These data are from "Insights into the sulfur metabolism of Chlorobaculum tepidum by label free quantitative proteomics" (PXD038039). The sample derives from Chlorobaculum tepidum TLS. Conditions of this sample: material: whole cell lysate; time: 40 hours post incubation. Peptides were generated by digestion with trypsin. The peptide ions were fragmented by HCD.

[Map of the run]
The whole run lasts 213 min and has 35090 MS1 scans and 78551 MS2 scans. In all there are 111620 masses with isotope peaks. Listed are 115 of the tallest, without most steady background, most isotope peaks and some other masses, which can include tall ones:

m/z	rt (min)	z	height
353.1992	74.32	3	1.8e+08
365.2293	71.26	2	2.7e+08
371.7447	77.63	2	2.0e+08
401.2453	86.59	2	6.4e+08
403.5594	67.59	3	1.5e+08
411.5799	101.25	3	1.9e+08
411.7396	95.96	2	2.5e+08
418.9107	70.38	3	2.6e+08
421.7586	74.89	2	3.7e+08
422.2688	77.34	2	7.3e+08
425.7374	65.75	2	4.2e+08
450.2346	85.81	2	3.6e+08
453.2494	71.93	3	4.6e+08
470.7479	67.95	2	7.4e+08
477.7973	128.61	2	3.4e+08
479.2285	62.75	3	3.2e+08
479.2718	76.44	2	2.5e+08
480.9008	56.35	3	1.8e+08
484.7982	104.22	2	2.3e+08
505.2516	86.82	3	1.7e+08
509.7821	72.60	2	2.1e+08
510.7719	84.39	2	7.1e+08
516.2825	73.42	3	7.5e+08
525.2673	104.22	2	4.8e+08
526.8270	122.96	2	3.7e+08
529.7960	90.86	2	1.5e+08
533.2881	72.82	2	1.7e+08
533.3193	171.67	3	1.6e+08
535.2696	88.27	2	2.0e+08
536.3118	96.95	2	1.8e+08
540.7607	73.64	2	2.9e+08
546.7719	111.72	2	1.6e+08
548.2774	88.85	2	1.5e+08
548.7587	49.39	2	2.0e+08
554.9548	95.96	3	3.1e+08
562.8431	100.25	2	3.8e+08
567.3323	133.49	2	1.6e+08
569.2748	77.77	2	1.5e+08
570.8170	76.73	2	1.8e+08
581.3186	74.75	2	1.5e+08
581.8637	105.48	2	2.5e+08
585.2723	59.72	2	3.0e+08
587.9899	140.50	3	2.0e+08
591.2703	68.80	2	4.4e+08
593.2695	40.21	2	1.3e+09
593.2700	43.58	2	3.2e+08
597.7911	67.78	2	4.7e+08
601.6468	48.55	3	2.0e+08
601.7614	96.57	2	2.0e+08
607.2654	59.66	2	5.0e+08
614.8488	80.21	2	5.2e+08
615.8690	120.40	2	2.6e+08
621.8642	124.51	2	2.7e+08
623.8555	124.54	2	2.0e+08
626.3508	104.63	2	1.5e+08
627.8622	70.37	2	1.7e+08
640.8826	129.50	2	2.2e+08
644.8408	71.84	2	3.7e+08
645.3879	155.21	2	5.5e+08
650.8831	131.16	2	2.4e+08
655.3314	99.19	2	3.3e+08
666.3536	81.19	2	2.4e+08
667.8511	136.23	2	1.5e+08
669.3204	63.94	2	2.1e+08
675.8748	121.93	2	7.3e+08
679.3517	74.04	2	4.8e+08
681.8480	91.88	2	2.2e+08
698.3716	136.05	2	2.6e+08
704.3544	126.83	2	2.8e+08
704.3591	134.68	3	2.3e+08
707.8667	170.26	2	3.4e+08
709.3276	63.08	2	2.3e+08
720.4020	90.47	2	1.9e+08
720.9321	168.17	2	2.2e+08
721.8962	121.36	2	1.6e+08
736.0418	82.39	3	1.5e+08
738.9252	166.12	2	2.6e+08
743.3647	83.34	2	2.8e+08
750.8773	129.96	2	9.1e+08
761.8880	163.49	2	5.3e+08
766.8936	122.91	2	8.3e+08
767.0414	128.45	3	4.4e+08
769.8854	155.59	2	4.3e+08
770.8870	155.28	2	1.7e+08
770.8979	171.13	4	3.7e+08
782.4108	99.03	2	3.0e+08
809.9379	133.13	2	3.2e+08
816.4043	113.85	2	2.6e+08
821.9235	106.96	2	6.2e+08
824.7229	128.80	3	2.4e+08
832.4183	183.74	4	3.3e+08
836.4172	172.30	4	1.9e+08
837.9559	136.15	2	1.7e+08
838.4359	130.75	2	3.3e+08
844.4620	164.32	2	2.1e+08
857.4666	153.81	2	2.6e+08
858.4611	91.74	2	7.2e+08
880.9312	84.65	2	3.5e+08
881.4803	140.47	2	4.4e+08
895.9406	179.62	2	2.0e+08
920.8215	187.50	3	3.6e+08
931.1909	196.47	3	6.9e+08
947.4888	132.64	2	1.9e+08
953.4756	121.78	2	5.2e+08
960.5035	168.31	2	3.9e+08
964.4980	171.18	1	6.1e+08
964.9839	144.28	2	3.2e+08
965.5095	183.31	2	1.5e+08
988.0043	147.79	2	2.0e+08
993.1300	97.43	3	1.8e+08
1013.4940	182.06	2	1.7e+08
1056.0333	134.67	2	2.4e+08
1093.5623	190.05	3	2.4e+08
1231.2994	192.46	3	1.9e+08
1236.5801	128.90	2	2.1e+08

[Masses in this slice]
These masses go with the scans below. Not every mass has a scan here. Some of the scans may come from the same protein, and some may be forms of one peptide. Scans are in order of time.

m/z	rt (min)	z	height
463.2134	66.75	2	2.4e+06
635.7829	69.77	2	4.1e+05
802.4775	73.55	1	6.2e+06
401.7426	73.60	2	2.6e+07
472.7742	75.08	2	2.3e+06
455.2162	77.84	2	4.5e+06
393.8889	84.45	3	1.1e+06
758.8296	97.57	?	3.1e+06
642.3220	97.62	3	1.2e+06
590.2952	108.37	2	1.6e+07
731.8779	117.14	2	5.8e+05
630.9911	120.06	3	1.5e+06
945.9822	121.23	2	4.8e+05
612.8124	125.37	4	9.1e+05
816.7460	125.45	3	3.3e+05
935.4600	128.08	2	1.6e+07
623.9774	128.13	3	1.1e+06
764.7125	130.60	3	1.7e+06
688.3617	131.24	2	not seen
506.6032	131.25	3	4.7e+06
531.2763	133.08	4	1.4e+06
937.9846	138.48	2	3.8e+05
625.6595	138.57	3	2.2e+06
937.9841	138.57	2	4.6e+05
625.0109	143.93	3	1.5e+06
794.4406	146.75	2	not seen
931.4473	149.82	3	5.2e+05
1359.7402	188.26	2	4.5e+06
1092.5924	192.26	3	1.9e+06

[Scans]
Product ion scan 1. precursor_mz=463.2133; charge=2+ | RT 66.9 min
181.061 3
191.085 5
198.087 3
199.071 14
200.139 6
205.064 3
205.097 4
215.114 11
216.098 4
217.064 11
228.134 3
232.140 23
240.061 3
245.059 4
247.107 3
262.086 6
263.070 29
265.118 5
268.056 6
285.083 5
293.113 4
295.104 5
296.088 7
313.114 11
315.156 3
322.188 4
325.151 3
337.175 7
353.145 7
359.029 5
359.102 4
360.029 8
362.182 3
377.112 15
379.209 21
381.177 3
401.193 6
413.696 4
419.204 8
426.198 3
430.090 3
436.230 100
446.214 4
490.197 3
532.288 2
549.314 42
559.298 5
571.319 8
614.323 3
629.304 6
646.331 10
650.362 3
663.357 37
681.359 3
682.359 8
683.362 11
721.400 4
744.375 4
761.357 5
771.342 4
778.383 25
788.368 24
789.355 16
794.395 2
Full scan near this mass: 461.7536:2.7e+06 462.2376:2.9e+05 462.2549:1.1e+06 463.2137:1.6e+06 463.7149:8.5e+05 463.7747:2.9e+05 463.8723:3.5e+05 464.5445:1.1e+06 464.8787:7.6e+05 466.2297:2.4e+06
Peptide candidates:
1. M[Oxidation]DNLGFGR, 99%
Labelled peaks:
y2 +GR: 232.140
y3 +F: 379.209
y4 +G: 436.230
y5 +L: 549.314
y6 +N: 663.357
y7 +D: 778.383
b2 +M[Oxidation]D: 263.070
b3 +N: 377.112
b4 +L: 490.197
y2-NH3: 215.114
y3-NH3: 362.182
y4-NH3: 419.204
y5-NH3: 532.288
y6-NH3: 646.331
y7-NH3: 761.357
b2-CH4SO: 199.071
b2-H2O: 245.059
b3-CH4SO: 313.114
b3-H2O: 359.102
b4-CH4SO: 426.198
internal NL-CO: 200.139
internal GF: 205.097
internal NL: 228.134

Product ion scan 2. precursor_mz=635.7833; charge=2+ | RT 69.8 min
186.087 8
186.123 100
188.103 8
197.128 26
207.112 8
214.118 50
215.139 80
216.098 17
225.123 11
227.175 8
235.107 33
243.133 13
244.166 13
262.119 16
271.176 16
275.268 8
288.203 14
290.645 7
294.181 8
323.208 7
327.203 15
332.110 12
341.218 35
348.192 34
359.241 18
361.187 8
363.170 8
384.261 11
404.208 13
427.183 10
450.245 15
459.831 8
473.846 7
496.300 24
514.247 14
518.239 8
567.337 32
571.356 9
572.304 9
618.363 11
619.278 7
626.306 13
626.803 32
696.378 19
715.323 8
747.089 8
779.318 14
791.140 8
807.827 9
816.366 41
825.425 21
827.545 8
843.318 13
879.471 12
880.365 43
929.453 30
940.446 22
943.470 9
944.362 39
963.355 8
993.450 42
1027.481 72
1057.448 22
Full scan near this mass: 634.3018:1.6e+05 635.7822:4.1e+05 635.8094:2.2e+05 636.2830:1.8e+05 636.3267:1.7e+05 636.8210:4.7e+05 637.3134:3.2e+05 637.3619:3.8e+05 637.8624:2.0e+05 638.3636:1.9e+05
Peptide candidates:
1. NVITNM[Oxidation]M[Oxidation]MER, 35%
2. NVITNM[Oxidation]MM[Oxidation]ER, 30%
3. NVITNMM[Oxidation]M[Oxidation]ER, 25%
Positional isomers that this scan does not fully resolve.
Labelled peaks for the leading candidate:
y6: 843.318
y7 +T: 944.362
y8 +I: 1057.448
b2 +NV: 214.118
b3 +I: 327.203
y4-CH4SO: 518.239
y6-CH4SO: 779.318
y7-CH4SO: 880.365
y8-CH4SO: 993.450
a2: 186.123

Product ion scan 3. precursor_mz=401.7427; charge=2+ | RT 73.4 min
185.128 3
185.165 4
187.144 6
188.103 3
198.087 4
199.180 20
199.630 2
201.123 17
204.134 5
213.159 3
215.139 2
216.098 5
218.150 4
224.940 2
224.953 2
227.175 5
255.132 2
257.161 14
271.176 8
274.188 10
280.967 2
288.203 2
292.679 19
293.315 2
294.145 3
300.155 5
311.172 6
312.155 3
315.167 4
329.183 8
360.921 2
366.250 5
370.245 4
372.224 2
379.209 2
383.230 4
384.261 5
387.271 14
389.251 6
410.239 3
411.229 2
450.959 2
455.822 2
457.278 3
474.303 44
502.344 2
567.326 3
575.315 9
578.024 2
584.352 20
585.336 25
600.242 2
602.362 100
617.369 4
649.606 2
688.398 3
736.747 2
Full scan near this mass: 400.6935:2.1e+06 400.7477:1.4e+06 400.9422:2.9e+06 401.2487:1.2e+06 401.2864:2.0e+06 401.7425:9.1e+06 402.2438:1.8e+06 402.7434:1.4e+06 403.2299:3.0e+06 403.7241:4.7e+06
Peptide candidates:
1. SIQSLVR, 99%
Labelled peaks:
y2 +VR: 274.188
y3 +L: 387.271
y4 +S: 474.303
y5 +Q: 602.362
b2 +SI: 201.123
b3 +Q: 329.183
y2-NH3: 257.161
y3-NH3: 370.245
y4-NH3: 457.278
y5-H2O: 584.352
y5-NH3: 585.336
y5-H2O++: 292.679
b3-H2O: 311.172
b3-NH3: 312.155
internal LV-CO: 185.165
internal QS-CO: 188.103
internal QS-H2O: 198.087
internal LV: 213.159
internal QS: 216.098

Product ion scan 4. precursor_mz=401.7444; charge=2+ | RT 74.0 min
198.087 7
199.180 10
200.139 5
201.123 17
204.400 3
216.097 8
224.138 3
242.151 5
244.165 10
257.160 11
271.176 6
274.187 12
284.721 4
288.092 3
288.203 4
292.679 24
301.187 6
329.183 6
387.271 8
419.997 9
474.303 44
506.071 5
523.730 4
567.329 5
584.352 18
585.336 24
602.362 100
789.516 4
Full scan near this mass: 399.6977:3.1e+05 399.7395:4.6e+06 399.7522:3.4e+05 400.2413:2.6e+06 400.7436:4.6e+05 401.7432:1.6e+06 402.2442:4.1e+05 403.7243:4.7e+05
Same precursor as scan 3. The peaks in common include that scan's b2, b3, y2, y3, y4 and y5.
Peptide candidates:
1. SIQSLVR, 99%
Labelled peaks:
y2 +VR: 274.187
y3 +L: 387.271
y4 +S: 474.303
y5 +Q: 602.362
b2 +SI: 201.123
b3 +Q: 329.183
y2-NH3: 257.160
y5-H2O: 584.352
y5-NH3: 585.336
y5-H2O++: 292.679
a3: 301.187
internal QS-H2O: 198.087
internal QS: 216.097
internal IQ: 242.151

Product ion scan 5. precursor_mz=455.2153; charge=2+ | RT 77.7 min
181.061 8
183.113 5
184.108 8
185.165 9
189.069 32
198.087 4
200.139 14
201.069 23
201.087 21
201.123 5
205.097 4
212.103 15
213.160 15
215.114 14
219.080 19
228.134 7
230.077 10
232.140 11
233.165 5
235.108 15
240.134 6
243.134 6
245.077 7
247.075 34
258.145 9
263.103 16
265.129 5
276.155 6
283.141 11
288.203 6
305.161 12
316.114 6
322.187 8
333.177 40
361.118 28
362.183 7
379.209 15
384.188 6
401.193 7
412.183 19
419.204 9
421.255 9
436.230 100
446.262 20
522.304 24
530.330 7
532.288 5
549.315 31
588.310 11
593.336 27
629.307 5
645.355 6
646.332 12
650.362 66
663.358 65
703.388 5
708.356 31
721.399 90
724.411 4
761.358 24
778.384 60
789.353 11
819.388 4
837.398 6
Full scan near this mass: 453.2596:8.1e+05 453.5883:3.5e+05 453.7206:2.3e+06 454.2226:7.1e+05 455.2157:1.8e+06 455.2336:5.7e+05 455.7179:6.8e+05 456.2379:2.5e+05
Against scan 1, this peptide measures about 16.00 Da lighter. Shared peaks include scan 1's y2, y3, y4, y5, y6 and y7. Shifted by that mass: that scan's b2 to 247.075, b3 to 361.118.
Peptide candidates:
1. MDNLGFGR, 99%
Labelled peaks:
y2 +GR: 232.140
y3 +F: 379.209
y4 +G: 436.230
y5 +L: 549.315
y6 +N: 663.358
y7 +D: 778.384
b2 +MD: 247.075
b3 +N: 361.118
y2-NH3: 215.114
y3-NH3: 362.183
y4-NH3: 419.204
y5-NH3: 532.288
y6-NH3: 646.332
y7-NH3: 761.358
a2: 219.080
Probably co-isolated: GMAGATVFR, 2+, precursor 455.23. Ions: b2 189.069, y2 322.187, y3 421.255, y4 522.304, y5 593.336, y6 650.362, y7 721.399

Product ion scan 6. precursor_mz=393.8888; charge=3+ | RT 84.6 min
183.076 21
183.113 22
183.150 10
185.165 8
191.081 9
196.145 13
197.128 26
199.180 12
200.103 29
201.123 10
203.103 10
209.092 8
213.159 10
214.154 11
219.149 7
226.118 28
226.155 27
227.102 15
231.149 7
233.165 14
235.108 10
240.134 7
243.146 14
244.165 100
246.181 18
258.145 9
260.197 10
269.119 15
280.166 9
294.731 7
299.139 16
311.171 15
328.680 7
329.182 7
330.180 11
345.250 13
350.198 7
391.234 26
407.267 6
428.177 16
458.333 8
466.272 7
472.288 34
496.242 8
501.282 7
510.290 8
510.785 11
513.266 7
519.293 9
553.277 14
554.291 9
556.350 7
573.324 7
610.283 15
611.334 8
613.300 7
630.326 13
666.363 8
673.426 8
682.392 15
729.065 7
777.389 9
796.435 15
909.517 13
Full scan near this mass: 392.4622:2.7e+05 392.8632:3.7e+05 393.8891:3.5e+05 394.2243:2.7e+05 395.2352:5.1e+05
Peptide candidates:
1. AAQLNKYFPK, 99%
Labelled peaks:
y2 +PK: 244.165
y3 +F: 391.234
y4 +Y: 554.291
y5 +K: 682.392
y6 +N: 796.435
y7 +L: 909.517
y8++ +Q: 519.293
y2-H2O: 226.155
a3: 243.146
internal NKYF: 553.277

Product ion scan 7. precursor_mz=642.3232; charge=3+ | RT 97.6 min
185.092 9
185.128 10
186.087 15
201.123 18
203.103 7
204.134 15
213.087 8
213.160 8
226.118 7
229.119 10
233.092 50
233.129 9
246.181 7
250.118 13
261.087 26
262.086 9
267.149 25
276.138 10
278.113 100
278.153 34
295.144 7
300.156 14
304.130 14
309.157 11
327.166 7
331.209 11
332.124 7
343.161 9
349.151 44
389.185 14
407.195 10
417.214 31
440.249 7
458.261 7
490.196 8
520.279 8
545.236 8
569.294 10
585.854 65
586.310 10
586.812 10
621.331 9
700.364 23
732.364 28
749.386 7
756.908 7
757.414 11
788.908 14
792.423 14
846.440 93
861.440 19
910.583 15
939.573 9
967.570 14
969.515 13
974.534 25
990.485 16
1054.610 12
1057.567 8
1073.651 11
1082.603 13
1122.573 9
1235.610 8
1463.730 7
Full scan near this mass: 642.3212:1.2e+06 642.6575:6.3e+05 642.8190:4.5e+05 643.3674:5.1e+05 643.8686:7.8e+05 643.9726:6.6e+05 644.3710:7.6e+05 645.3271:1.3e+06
Peptide candidates:
1. YNAIDLNM[Oxidation]KPQTIEMK, 99%
Labelled peaks:
y2 +MK: 278.153
y3 +E: 407.195
y4 +I: 520.279
y5 +T: 621.331
y6 +Q: 749.386
y7 +P: 846.440
y8 +K: 974.534
y10 +NM[Oxidation]: 1235.610
y12 +DL: 1463.730
y12++: 732.364
y13++ +I: 788.908
b2 +YN: 278.113
b3 +A: 349.151
y3-H2O: 389.185
y9-CH4SO: 1057.567
y12-CH4SO++: 700.364
y13-CH4SO++: 756.908
b2-NH3: 261.087
b3-NH3: 332.124
a2: 250.118
internal AI: 185.128
internal NA: 186.087
internal ID-CO: 201.123
internal PQ: 226.118
internal ID: 229.119
internal NM[Oxidation]: 262.086
internal M[Oxidation]K: 276.138
internal AID: 300.156
internal PQT-H2O: 309.157
internal PQT: 327.166
internal DLN: 343.161
internal PQTI: 440.249
internal DLNM[Oxidation]: 490.196
internal PQTIE: 569.294
y13-CH4SO++ isotope: 757.414

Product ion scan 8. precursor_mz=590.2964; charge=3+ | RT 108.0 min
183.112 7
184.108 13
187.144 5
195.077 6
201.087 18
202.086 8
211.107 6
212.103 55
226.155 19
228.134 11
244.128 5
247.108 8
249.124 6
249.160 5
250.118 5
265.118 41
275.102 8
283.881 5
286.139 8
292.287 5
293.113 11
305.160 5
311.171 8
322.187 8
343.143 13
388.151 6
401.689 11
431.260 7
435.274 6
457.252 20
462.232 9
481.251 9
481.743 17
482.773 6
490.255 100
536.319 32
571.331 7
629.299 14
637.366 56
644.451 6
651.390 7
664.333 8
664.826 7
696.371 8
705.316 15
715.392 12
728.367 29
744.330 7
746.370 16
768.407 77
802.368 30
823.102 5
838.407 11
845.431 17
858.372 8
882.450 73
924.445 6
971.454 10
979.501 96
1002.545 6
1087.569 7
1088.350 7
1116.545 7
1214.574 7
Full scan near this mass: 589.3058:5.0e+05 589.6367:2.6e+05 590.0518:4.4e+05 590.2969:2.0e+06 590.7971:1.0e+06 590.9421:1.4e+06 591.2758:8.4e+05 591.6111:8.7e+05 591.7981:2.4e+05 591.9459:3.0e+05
Peptide candidates:
1. YEEFLNKVEADANVK, 90%
Labelled peaks:
y4: 431.260
y7 +EAD: 746.370
y8 +V: 845.431
y10 +NK: 1087.569
b2 +YE: 293.113
b7: 924.445
b2-H2O: 275.102
a2: 265.118
Probably co-isolated: AEPNMTTIFR, 2+, precursor 590.30. Ions: b2 201.087, y2 322.187, y3 435.274, y4 536.319, y5 637.366, y6 768.407, y7 882.450, y8 979.501

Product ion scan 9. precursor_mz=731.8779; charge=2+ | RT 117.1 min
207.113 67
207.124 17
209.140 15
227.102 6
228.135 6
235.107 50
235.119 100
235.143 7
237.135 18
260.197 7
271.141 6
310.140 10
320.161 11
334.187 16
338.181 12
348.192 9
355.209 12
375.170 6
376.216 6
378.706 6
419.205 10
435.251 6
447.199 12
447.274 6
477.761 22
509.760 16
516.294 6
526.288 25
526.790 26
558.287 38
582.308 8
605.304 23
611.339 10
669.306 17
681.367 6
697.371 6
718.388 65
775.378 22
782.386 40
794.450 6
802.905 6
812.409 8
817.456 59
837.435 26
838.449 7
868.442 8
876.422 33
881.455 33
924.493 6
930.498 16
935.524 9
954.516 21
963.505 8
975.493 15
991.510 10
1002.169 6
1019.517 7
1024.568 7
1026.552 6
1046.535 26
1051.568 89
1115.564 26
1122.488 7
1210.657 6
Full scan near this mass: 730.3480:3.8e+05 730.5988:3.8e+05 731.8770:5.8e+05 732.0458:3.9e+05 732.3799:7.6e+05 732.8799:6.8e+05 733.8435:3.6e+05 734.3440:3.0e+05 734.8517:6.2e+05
Peptide candidates:
1. AYLPHVLSYPM[Oxidation]R, 98%
Labelled peaks:
y3 +PM[Oxidation]R: 419.205
y5 +SY: 669.306
y6 +L: 782.386
y7 +V: 881.455
y8++ +H: 509.760
y9 +P: 1115.564
y9++: 558.287
b2 +AY: 235.107
b3 +L: 348.192
b5 +PH: 582.308
b6 +V: 681.367
b7 +L: 794.450
y3-CH4SO: 355.209
y5-CH4SO: 605.304
y6-CH4SO: 718.388
y7-CH4SO: 817.456
y8-CH4SO: 954.516
y8-CH4SO++: 477.761
y9-CH4SO: 1051.568
y9-CH4SO++: 526.288
a2: 207.113
internal PHV: 334.187
internal LPHV: 447.274
internal PHVLSY: 697.371
y9-CH4SO++ isotope: 526.790

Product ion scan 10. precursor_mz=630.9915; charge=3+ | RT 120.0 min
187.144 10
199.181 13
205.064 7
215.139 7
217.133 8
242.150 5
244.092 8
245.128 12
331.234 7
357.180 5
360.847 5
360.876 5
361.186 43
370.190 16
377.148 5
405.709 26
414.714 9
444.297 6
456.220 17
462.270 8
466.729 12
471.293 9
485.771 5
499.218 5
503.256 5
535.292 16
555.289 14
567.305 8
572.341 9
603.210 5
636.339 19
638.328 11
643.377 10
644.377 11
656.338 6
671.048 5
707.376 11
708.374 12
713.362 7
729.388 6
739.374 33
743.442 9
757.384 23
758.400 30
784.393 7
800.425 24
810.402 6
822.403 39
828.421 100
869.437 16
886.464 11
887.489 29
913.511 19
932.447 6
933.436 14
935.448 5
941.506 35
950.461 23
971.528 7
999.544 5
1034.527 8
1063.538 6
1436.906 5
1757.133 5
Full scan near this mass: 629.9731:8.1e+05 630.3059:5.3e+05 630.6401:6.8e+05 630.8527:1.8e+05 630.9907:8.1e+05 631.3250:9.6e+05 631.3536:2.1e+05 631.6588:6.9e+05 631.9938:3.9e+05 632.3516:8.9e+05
Peptide candidates:
1. RPSDVTTAIQDATGM[Oxidation]ALK, 99%
Labelled peaks:
y3 +ALK: 331.234
y5 +GM[Oxidation]: 535.292
y6 +T: 636.339
y7 +A: 707.376
y8 +D: 822.403
y9 +Q: 950.461
y10 +I: 1063.538
b4: 456.220
b5 +V: 555.289
b6 +T: 656.338
b7 +T: 757.384
b8 +A: 828.421
b8++: 414.714
b9 +I: 941.506
y5-CH4SO: 471.293
y6-CH4SO: 572.341
y7-CH4SO: 643.377
y8-CH4SO: 758.400
y9-CH4SO: 886.464
y9-H2O: 932.447
y9-NH3: 933.436
y9-H2O++: 466.729
y10-CH4SO: 999.544
b6-H2O: 638.328
b7-H2O: 739.374
b7-H2O++: 370.190
b8-H2O++: 405.709
a7: 729.388
a8: 800.425
a9: 913.511
internal GM[Oxidation]: 205.064
internal IQ: 242.150
internal QD: 244.092
internal IQD: 357.180
internal ATGM[Oxidation]: 377.148

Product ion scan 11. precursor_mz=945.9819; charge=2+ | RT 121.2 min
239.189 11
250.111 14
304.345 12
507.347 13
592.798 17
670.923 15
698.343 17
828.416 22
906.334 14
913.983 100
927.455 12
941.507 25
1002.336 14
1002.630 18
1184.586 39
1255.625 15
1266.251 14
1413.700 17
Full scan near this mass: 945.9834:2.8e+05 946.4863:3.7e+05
Peptide candidates:
1. RPSDVTTAIQDATGM[Oxidation]ALK, 90%
Labelled peaks:
b8: 828.416
b9 +I: 941.507
b11 +QD: 1184.586
b11++: 592.798
b12 +A: 1255.625
b14 +TG: 1413.700
b14-H2O++: 698.343
precursor-CH4SO++: 913.983

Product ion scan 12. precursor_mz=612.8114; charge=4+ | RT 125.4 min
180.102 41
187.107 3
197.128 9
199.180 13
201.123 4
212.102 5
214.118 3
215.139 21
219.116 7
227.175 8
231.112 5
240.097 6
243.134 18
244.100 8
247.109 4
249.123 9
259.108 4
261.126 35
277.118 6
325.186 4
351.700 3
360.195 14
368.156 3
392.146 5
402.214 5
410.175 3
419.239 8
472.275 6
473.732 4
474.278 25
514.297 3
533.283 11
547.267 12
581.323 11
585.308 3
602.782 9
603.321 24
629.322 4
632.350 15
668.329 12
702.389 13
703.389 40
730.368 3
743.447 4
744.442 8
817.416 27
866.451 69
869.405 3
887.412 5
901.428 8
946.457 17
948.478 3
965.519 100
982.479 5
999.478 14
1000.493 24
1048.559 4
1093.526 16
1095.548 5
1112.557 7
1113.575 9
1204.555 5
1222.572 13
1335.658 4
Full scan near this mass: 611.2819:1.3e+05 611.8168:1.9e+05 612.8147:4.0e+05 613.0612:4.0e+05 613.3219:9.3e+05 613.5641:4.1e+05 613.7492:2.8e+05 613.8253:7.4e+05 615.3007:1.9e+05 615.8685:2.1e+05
Peptide candidates:
1. IEEDKATGGVILEFEDVEGGGKR, 99%
Labelled peaks:
y5: 474.278
y6 +E: 603.321
y7 +V: 702.389
y7++: 351.700
y8 +D: 817.416
y9 +E: 946.457
y9++: 473.732
y10 +F: 1093.526
y10++: 547.267
y11 +E: 1222.572
y12 +L: 1335.658
y12++: 668.329
b2 +IE: 243.134
b9: 901.428
b10 +V: 1000.493
b11 +I: 1113.575
y6-H2O: 585.308
y11-H2O: 1204.555
y11-H2O++: 602.782
b10-H2O: 982.479
a2: 215.139
internal GGV: 214.118
internal FED: 392.146
Probably co-isolated: IM[Oxidation]VYAVNPFR, 2+, precursor 613.32. Ions: b2 261.126, b3 360.195, y3 419.239, y4 533.283, y5 632.350, y6 703.389, y7 866.451, y8 965.519, y9 1112.557

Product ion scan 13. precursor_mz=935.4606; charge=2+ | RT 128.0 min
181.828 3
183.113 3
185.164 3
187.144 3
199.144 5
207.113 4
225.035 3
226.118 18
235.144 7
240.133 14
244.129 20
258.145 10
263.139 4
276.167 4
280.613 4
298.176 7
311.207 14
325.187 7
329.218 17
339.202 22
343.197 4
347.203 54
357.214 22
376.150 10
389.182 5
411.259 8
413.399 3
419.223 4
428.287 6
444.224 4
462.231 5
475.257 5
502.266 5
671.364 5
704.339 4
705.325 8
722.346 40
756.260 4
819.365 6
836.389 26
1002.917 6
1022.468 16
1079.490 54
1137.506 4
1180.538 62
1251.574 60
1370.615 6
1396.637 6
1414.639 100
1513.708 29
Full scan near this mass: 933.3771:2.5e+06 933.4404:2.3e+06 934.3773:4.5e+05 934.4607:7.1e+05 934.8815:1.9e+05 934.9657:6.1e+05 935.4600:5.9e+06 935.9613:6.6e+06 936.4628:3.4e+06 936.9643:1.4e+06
Peptide candidates:
1. VGSIVYATGWNPYDATR, 99%
Labelled peaks:
y2 +TR: 276.167
y3 +A: 347.203
y4 +D: 462.231
y6 +PY: 722.346
y7 +N: 836.389
y8 +W: 1022.468
y9 +G: 1079.490
y10 +T: 1180.538
y11 +A: 1251.574
y12 +Y: 1414.639
y13 +V: 1513.708
b3 +VGS: 244.129
b4 +I: 357.214
y4-H2O: 444.224
y6-H2O: 704.339
y6-NH3: 705.325
y7-NH3: 819.365
y12-H2O: 1396.637
b3-H2O: 226.118
b4-H2O: 339.202
a4: 329.218
internal VY-CO: 235.144
internal GSI-H2O: 240.133
internal GSI: 258.145
internal VY: 263.139
internal PYD: 376.150

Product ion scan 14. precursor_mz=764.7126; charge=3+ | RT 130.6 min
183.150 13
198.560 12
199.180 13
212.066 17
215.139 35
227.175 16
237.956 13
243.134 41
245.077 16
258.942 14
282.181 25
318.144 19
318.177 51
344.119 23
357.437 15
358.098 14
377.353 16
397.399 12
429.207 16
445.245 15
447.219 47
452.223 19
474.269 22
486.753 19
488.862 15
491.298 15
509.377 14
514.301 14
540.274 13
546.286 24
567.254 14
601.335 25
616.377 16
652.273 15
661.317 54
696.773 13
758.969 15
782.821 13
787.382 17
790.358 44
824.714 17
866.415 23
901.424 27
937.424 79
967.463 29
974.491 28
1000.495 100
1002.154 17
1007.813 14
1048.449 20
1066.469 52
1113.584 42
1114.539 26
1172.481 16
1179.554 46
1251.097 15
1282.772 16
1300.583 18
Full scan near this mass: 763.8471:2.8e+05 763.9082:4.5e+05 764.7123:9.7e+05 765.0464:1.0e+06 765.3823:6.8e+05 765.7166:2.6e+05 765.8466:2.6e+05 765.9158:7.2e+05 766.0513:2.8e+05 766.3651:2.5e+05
Against scan 12, this peptide measures about 156.10 Da lighter. Shared peaks include that scan's b2, b9, b10 and b11. Moved by the same mass: scan 12's y5 to 318.177 (y4 here), y6 to 447.219 (y5 here), y7 to 546.286 (y6 here), y8 to 661.317 (y7 here), y9 to 790.358 (y8 here).
Peptide candidates:
1. IEEDKATGGVILEFEDVEGGGK, 99%
Labelled peaks:
y4: 318.177
y5 +E: 447.219
y6 +V: 546.286
y7 +D: 661.317
y8 +E: 790.358
y9 +F: 937.424
y10 +E: 1066.469
y11 +L: 1179.554
b2 +IE: 243.134
b7: 787.382
b9 +GG: 901.424
b10 +V: 1000.495
b11 +I: 1113.584
y5-H2O: 429.207
y10-H2O: 1048.449
a2: 215.139
internal IL-CO: 199.180
internal IL: 227.175
internal ED: 245.077

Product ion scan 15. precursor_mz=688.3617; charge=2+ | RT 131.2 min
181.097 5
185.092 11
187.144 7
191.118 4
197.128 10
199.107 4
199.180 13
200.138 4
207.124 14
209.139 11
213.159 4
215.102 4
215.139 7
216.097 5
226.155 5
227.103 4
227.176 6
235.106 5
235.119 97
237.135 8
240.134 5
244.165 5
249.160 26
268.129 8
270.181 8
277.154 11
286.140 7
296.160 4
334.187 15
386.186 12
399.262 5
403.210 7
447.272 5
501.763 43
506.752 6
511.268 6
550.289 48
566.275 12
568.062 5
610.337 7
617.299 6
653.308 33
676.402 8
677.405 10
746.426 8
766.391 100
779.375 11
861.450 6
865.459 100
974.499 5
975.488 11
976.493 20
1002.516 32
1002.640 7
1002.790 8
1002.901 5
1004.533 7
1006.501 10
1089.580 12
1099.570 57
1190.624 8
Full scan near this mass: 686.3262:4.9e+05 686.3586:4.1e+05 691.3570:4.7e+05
Peptide candidates:
1. YLPHVLSYPMR, 99%
Labelled peaks:
y3 +PMR: 403.210
y4 +Y: 566.275
y5 +S: 653.308
y6 +L: 766.391
y7 +V: 865.459
y8 +H: 1002.516
y8++: 501.763
y9 +P: 1099.570
y9++: 550.289
b2 +YL: 277.154
b4 +PH: 511.268
b5 +V: 610.337
y3-NH3: 386.186
a2: 249.160
internal PH-CO: 207.124
internal HV-CO: 209.139
internal VL: 213.159
internal PH: 235.119
internal HV: 237.135
internal PHV: 334.187
internal LPHV: 447.272

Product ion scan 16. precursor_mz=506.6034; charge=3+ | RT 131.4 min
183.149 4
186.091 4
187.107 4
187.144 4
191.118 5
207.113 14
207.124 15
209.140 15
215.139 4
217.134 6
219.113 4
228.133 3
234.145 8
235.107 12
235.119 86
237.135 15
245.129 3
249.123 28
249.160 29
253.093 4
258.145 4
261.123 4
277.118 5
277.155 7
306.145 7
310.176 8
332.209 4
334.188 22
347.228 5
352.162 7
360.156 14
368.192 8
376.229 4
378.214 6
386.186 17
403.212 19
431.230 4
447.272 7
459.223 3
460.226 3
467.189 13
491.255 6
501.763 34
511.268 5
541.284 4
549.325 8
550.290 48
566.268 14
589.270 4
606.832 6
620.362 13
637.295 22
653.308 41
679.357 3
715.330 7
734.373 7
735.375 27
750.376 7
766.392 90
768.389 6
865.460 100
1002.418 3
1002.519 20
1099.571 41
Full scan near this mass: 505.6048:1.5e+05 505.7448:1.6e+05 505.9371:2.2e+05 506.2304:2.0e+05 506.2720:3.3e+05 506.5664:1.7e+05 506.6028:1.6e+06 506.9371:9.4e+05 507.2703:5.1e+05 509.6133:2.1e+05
Against scan 15, this peptide measures about 142.08 Da heavier. The peaks in common include scan 15's y3, y5, y6, y7, y8, y8++, y9 and y9++.
Peptide candidates:
1. AAYLPHVLSYPMR, 99%
Labelled peaks:
y3 +PMR: 403.212
y5 +SY: 653.308
y6 +L: 766.392
y7 +V: 865.460
y8 +H: 1002.519
y8++: 501.763
y9 +P: 1099.571
y9++: 550.290
b3 +AAY: 306.145
y3-NH3: 386.186
y9-H2O++: 541.284
y11-H2O++: 679.357
internal AY-CO: 207.113
internal PH-CO: 207.124
internal HV-CO: 209.140
internal AY: 235.107
internal PH: 235.119
internal HV: 237.135
internal YL-CO: 249.160
internal YP: 261.123
internal YL: 277.155
internal PHV: 334.188
internal LPHV: 447.272
internal YLPH: 511.268

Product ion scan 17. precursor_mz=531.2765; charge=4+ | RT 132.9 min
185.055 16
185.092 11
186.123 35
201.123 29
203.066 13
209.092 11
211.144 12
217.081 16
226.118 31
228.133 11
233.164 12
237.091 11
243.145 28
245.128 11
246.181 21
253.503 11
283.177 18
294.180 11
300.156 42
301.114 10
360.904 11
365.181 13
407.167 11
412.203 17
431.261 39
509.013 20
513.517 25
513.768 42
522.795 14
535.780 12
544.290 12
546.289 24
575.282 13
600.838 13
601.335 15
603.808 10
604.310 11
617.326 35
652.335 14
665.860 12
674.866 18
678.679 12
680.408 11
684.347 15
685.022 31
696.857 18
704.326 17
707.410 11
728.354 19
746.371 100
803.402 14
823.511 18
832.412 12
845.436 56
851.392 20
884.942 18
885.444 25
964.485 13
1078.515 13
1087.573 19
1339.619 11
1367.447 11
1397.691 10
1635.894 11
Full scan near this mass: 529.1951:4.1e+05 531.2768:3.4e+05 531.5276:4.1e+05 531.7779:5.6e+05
Compared with scan 8, the neutral mass is about 353.21 Da heavier. The peaks in common include that scan's y4, y7, y8 and y10.
Peptide candidates:
1. APGKYEEFLNKVEADANVK, 99%
Labelled peaks:
y2 +VK: 246.181
y4 +AN: 431.261
y5 +D: 546.289
y6 +A: 617.326
y7 +E: 746.371
y8 +V: 845.436
y10 +NK: 1087.573
y10++: 544.290
y11++ +L: 600.838
y14++ +EEF: 803.402
y15++ +Y: 884.942
y18+++ +PGK: 684.347
y18++++: 513.517
b3 +APG: 226.118
b10++: 575.282
y7-H2O: 728.354
y10-NH3++: 535.780
y12-NH3++: 665.860
internal GK: 186.123
internal LN: 228.133
internal NK: 243.145
internal PGK: 283.177
internal VEA: 300.156
internal DAN: 301.114
internal PGKYEE: 704.326
y18++++ isotope: 513.768
y11++ isotope: 601.335
y15++ isotope: 885.444

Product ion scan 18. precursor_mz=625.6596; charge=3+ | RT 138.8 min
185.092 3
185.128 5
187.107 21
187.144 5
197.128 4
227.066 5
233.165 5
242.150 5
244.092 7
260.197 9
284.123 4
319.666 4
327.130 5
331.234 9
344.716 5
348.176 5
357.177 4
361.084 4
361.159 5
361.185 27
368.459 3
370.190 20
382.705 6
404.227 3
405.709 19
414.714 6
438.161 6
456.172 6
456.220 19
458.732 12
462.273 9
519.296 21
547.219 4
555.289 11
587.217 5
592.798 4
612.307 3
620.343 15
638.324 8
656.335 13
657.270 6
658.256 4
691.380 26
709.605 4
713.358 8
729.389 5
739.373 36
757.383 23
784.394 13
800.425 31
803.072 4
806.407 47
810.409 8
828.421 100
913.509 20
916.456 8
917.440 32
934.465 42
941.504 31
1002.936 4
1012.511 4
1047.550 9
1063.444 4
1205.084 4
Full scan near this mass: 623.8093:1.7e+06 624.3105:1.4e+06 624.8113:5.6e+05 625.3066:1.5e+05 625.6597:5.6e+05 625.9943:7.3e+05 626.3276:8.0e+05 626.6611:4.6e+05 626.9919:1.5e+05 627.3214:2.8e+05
Against scan 11, the neutral mass is about 15.99 Da lighter. The peaks in common include that scan's b8, b9 and b11++.
Peptide candidates:
1. RPSDVTTAIQDATGMALK, 99%
Labelled peaks:
y2 +LK: 260.197
y3 +A: 331.234
y4 +M: 462.273
y5 +G: 519.296
y6 +T: 620.343
y7 +A: 691.380
y8 +D: 806.407
y9 +Q: 934.465
y10 +I: 1047.550
b4: 456.220
b5 +V: 555.289
b6 +T: 656.335
b7 +T: 757.383
b8 +A: 828.421
b8++: 414.714
b9 +I: 941.504
b11++ +QD: 592.798
y9-H2O: 916.456
y9-NH3: 917.440
y9-H2O++: 458.732
b6-H2O: 638.324
b6-H2O++: 319.666
b7-H2O: 739.373
b7-H2O++: 370.190
b8-H2O: 810.409
b8-H2O++: 405.709
a7: 729.389
a8: 800.425
a9: 913.509
internal PS: 185.092
internal AI: 185.128
internal IQ: 242.150
internal QD: 244.092
internal IQD: 357.177

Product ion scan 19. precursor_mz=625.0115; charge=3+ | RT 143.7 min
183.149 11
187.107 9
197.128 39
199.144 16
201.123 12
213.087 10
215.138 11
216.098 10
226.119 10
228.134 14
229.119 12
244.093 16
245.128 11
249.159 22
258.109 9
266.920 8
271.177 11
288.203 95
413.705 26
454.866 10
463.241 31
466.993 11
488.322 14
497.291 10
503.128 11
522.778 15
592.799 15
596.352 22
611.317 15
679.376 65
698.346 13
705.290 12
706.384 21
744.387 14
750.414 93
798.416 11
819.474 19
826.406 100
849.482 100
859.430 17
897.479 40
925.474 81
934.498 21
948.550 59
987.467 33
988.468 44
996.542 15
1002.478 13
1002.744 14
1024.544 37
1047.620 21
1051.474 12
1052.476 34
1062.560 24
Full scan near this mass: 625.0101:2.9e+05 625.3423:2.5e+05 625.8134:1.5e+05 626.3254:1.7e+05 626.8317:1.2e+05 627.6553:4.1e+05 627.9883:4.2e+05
Peptide candidates:
1. ERIPDSQVVVAYIDLR, 99%
Labelled peaks:
y2 +LR: 288.203
y5 +YID: 679.376
y6 +A: 750.414
y7 +V: 849.482
y8 +V: 948.550
y9 +V: 1047.620
b5: 611.317
b6 +S: 698.346
b7 +Q: 826.406
b7++: 413.705
b8 +V: 925.474
b8++: 463.241
b9 +V: 1024.544
y2-NH3: 271.177
a7: 798.416
a8: 897.479
a9: 996.542
internal VV: 199.144
internal ID-CO: 201.123
internal PD: 213.087
internal SQ: 216.098
internal QV: 228.134
internal ID: 229.119

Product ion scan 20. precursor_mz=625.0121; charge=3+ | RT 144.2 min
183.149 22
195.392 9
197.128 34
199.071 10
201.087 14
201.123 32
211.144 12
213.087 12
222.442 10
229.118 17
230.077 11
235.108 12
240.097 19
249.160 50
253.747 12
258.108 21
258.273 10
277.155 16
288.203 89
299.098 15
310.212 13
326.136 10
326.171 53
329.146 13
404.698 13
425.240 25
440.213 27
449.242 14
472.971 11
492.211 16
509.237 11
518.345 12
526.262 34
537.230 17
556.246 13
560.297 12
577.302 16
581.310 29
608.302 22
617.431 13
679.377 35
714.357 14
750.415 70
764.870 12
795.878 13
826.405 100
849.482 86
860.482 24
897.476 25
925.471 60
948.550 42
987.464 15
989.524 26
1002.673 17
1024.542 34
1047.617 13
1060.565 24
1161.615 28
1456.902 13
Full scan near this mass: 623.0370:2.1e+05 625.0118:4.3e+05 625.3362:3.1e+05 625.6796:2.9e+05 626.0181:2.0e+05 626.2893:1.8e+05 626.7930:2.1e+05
The same precursor as scan 19. Recurring here: scan 19's b8, b9, y2, y5, y6, y7, y8 and y9.
Peptide candidates:
1. ERIPDSQVVVAYIDLR, 90%
Labelled peaks:
y2 +LR: 288.203
y5 +YID: 679.377
y6 +A: 750.415
y7 +V: 849.482
y8 +V: 948.550
y9 +V: 1047.617
b7: 826.405
b8 +V: 925.471
b9 +V: 1024.542
b7-H2O++: 404.698
a8: 897.476
internal IPD: 326.171

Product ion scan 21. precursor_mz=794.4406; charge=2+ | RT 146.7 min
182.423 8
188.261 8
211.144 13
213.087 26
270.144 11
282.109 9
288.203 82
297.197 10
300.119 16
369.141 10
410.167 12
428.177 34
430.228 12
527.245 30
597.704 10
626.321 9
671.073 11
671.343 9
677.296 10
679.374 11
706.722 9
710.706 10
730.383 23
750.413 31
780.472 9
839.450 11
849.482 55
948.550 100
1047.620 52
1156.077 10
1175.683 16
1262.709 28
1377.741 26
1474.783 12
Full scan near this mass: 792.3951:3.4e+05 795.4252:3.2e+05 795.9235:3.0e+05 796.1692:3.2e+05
Compared with scan 19, this peptide measures about 285.15 Da lighter. The peaks in common include scan 19's y2, y5, y6, y7, y8 and y9.
Peptide candidates:
1. IPDSQVVVAYIDLR, 99%
Labelled peaks:
y2 +LR: 288.203
y5 +YID: 679.374
y6 +A: 750.413
y7 +V: 849.482
y8 +V: 948.550
y9 +V: 1047.620
y10 +Q: 1175.683
y11 +S: 1262.709
y12 +D: 1377.741
y13 +P: 1474.783
b2 +IP: 211.144
internal PD: 213.087
internal PDS-H2O: 282.109
internal PDS: 300.119
internal PDSQ: 428.177
internal PDSQV: 527.245

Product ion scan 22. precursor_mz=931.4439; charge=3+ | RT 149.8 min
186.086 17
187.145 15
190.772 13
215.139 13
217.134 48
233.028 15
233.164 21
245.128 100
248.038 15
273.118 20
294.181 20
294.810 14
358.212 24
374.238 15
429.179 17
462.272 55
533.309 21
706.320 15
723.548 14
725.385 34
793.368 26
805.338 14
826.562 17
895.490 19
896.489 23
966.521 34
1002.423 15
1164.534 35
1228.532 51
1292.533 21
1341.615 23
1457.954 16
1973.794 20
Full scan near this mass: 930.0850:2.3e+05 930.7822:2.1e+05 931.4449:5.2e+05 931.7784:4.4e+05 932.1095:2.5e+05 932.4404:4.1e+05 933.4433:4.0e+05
Peptide candidates:
1. ANSMLSFEENGFINGGSAAGIYSTGVAK, 60%
Labelled peaks:
y4: 374.238
y7 +YST: 725.385
y9 +GI: 895.490
y10 +A: 966.521
b2 +AN: 186.086
b3 +S: 273.118

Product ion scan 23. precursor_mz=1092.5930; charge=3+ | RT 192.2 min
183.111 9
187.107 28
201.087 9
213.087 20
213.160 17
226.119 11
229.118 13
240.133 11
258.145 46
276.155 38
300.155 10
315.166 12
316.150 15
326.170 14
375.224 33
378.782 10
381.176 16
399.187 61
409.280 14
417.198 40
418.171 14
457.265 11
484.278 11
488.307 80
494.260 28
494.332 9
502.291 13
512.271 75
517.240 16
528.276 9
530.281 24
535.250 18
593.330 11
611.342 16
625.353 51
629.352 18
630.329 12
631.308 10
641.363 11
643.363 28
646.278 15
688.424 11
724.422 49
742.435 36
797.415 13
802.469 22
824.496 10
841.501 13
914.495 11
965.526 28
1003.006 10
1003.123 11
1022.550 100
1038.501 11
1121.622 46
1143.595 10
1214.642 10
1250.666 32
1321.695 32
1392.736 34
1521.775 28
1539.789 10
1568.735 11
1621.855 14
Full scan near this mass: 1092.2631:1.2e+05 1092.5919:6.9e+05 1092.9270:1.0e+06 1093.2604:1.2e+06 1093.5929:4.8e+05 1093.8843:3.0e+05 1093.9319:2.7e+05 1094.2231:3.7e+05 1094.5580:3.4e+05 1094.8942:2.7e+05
Peptide candidates:
1. SVETILVVGGGISGITTAVEAAEVGYNTVLVEK, 99%
Labelled peaks:
y2 +EK: 276.155
y3 +V: 375.224
y4 +L: 488.307
y6 +TV: 688.424
y7 +N: 802.469
y8 +Y: 965.526
y9 +G: 1022.550
y10 +V: 1121.622
y11 +E: 1250.666
y12 +A: 1321.695
y13 +A: 1392.736
y14 +E: 1521.775
b2 +SV: 187.107
b3 +E: 316.150
b4 +T: 417.198
b5 +I: 530.281
b6 +L: 643.363
b7 +V: 742.435
b8 +V: 841.501
y2-H2O: 258.145
b4-H2O: 399.187
b5-H2O: 512.271
b6-H2O: 625.353
b7-H2O: 724.422
a5: 502.291
internal EA: 201.087
internal LV: 213.160
internal VE: 229.118
internal AVE: 300.155
internal NTV: 315.166
internal ETIL: 457.265

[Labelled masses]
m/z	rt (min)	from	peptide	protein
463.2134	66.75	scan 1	M[Oxidation]DNLGFGR	hdrA-1
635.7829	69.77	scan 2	NVITNM[Oxidation]M[Oxidation]MER (site uncertain)	hdrA-1
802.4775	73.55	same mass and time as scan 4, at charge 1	SIQSLVR	hdrA-1
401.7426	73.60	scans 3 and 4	SIQSLVR	hdrA-1
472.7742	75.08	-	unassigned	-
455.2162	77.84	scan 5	MDNLGFGR	hdrA-1
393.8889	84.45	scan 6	AAQLNKYFPK	hdrA-1
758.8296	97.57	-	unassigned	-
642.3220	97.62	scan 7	YNAIDLNM[Oxidation]KPQTIEMK	hdrA-1
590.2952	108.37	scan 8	YEEFLNKVEADANVK	hdrA-1
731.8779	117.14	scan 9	AYLPHVLSYPM[Oxidation]R	hdrA-1
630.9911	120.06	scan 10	RPSDVTTAIQDATGM[Oxidation]ALK	hdrA-1
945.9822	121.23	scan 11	RPSDVTTAIQDATGM[Oxidation]ALK	hdrA-1
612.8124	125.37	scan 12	IEEDKATGGVILEFEDVEGGGKR	hdrA-1
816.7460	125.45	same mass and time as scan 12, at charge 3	IEEDKATGGVILEFEDVEGGGKR	hdrA-1
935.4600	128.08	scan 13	VGSIVYATGWNPYDATR	hdrA-1
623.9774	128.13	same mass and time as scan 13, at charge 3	VGSIVYATGWNPYDATR	hdrA-1
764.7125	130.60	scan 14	IEEDKATGGVILEFEDVEGGGK	hdrA-1
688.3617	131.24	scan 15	YLPHVLSYPMR	hdrA-1
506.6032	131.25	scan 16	AAYLPHVLSYPMR	hdrA-1
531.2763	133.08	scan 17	APGKYEEFLNKVEADANVK	hdrA-1
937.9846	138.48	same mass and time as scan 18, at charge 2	RPSDVTTAIQDATGMALK	hdrA-1
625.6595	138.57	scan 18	RPSDVTTAIQDATGMALK	hdrA-1
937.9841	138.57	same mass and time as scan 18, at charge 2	RPSDVTTAIQDATGMALK	hdrA-1
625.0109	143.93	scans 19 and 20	ERIPDSQVVVAYIDLR	hdrA-1
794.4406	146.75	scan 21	IPDSQVVVAYIDLR	hdrA-1
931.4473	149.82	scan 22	ANSMLSFEENGFINGGSAAGIYSTGVAK (uncertain)	hdrA-1, if the peptide is right
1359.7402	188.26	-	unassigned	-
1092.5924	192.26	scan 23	SVETILVVGGGISGITTAVEAAEVGYNTVLVEK	hdrA-1

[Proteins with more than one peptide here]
- Scans 1, 2, 3, 4, 5, 6, 7, 8, 9, 10, 11, 12, 13, 14, 15, 16, 17, 18, 19, 20, 21 and 23: 17 peptides of Heterodisulfide reductase, subunit A (hdrA-1, Q8KE26). These scans cover residues 2-34, 42-51, 132-144, 166-206, 209-218, 276-310, 319-341 and 388-412 of its 413 residues. Scan 22 may belong here too.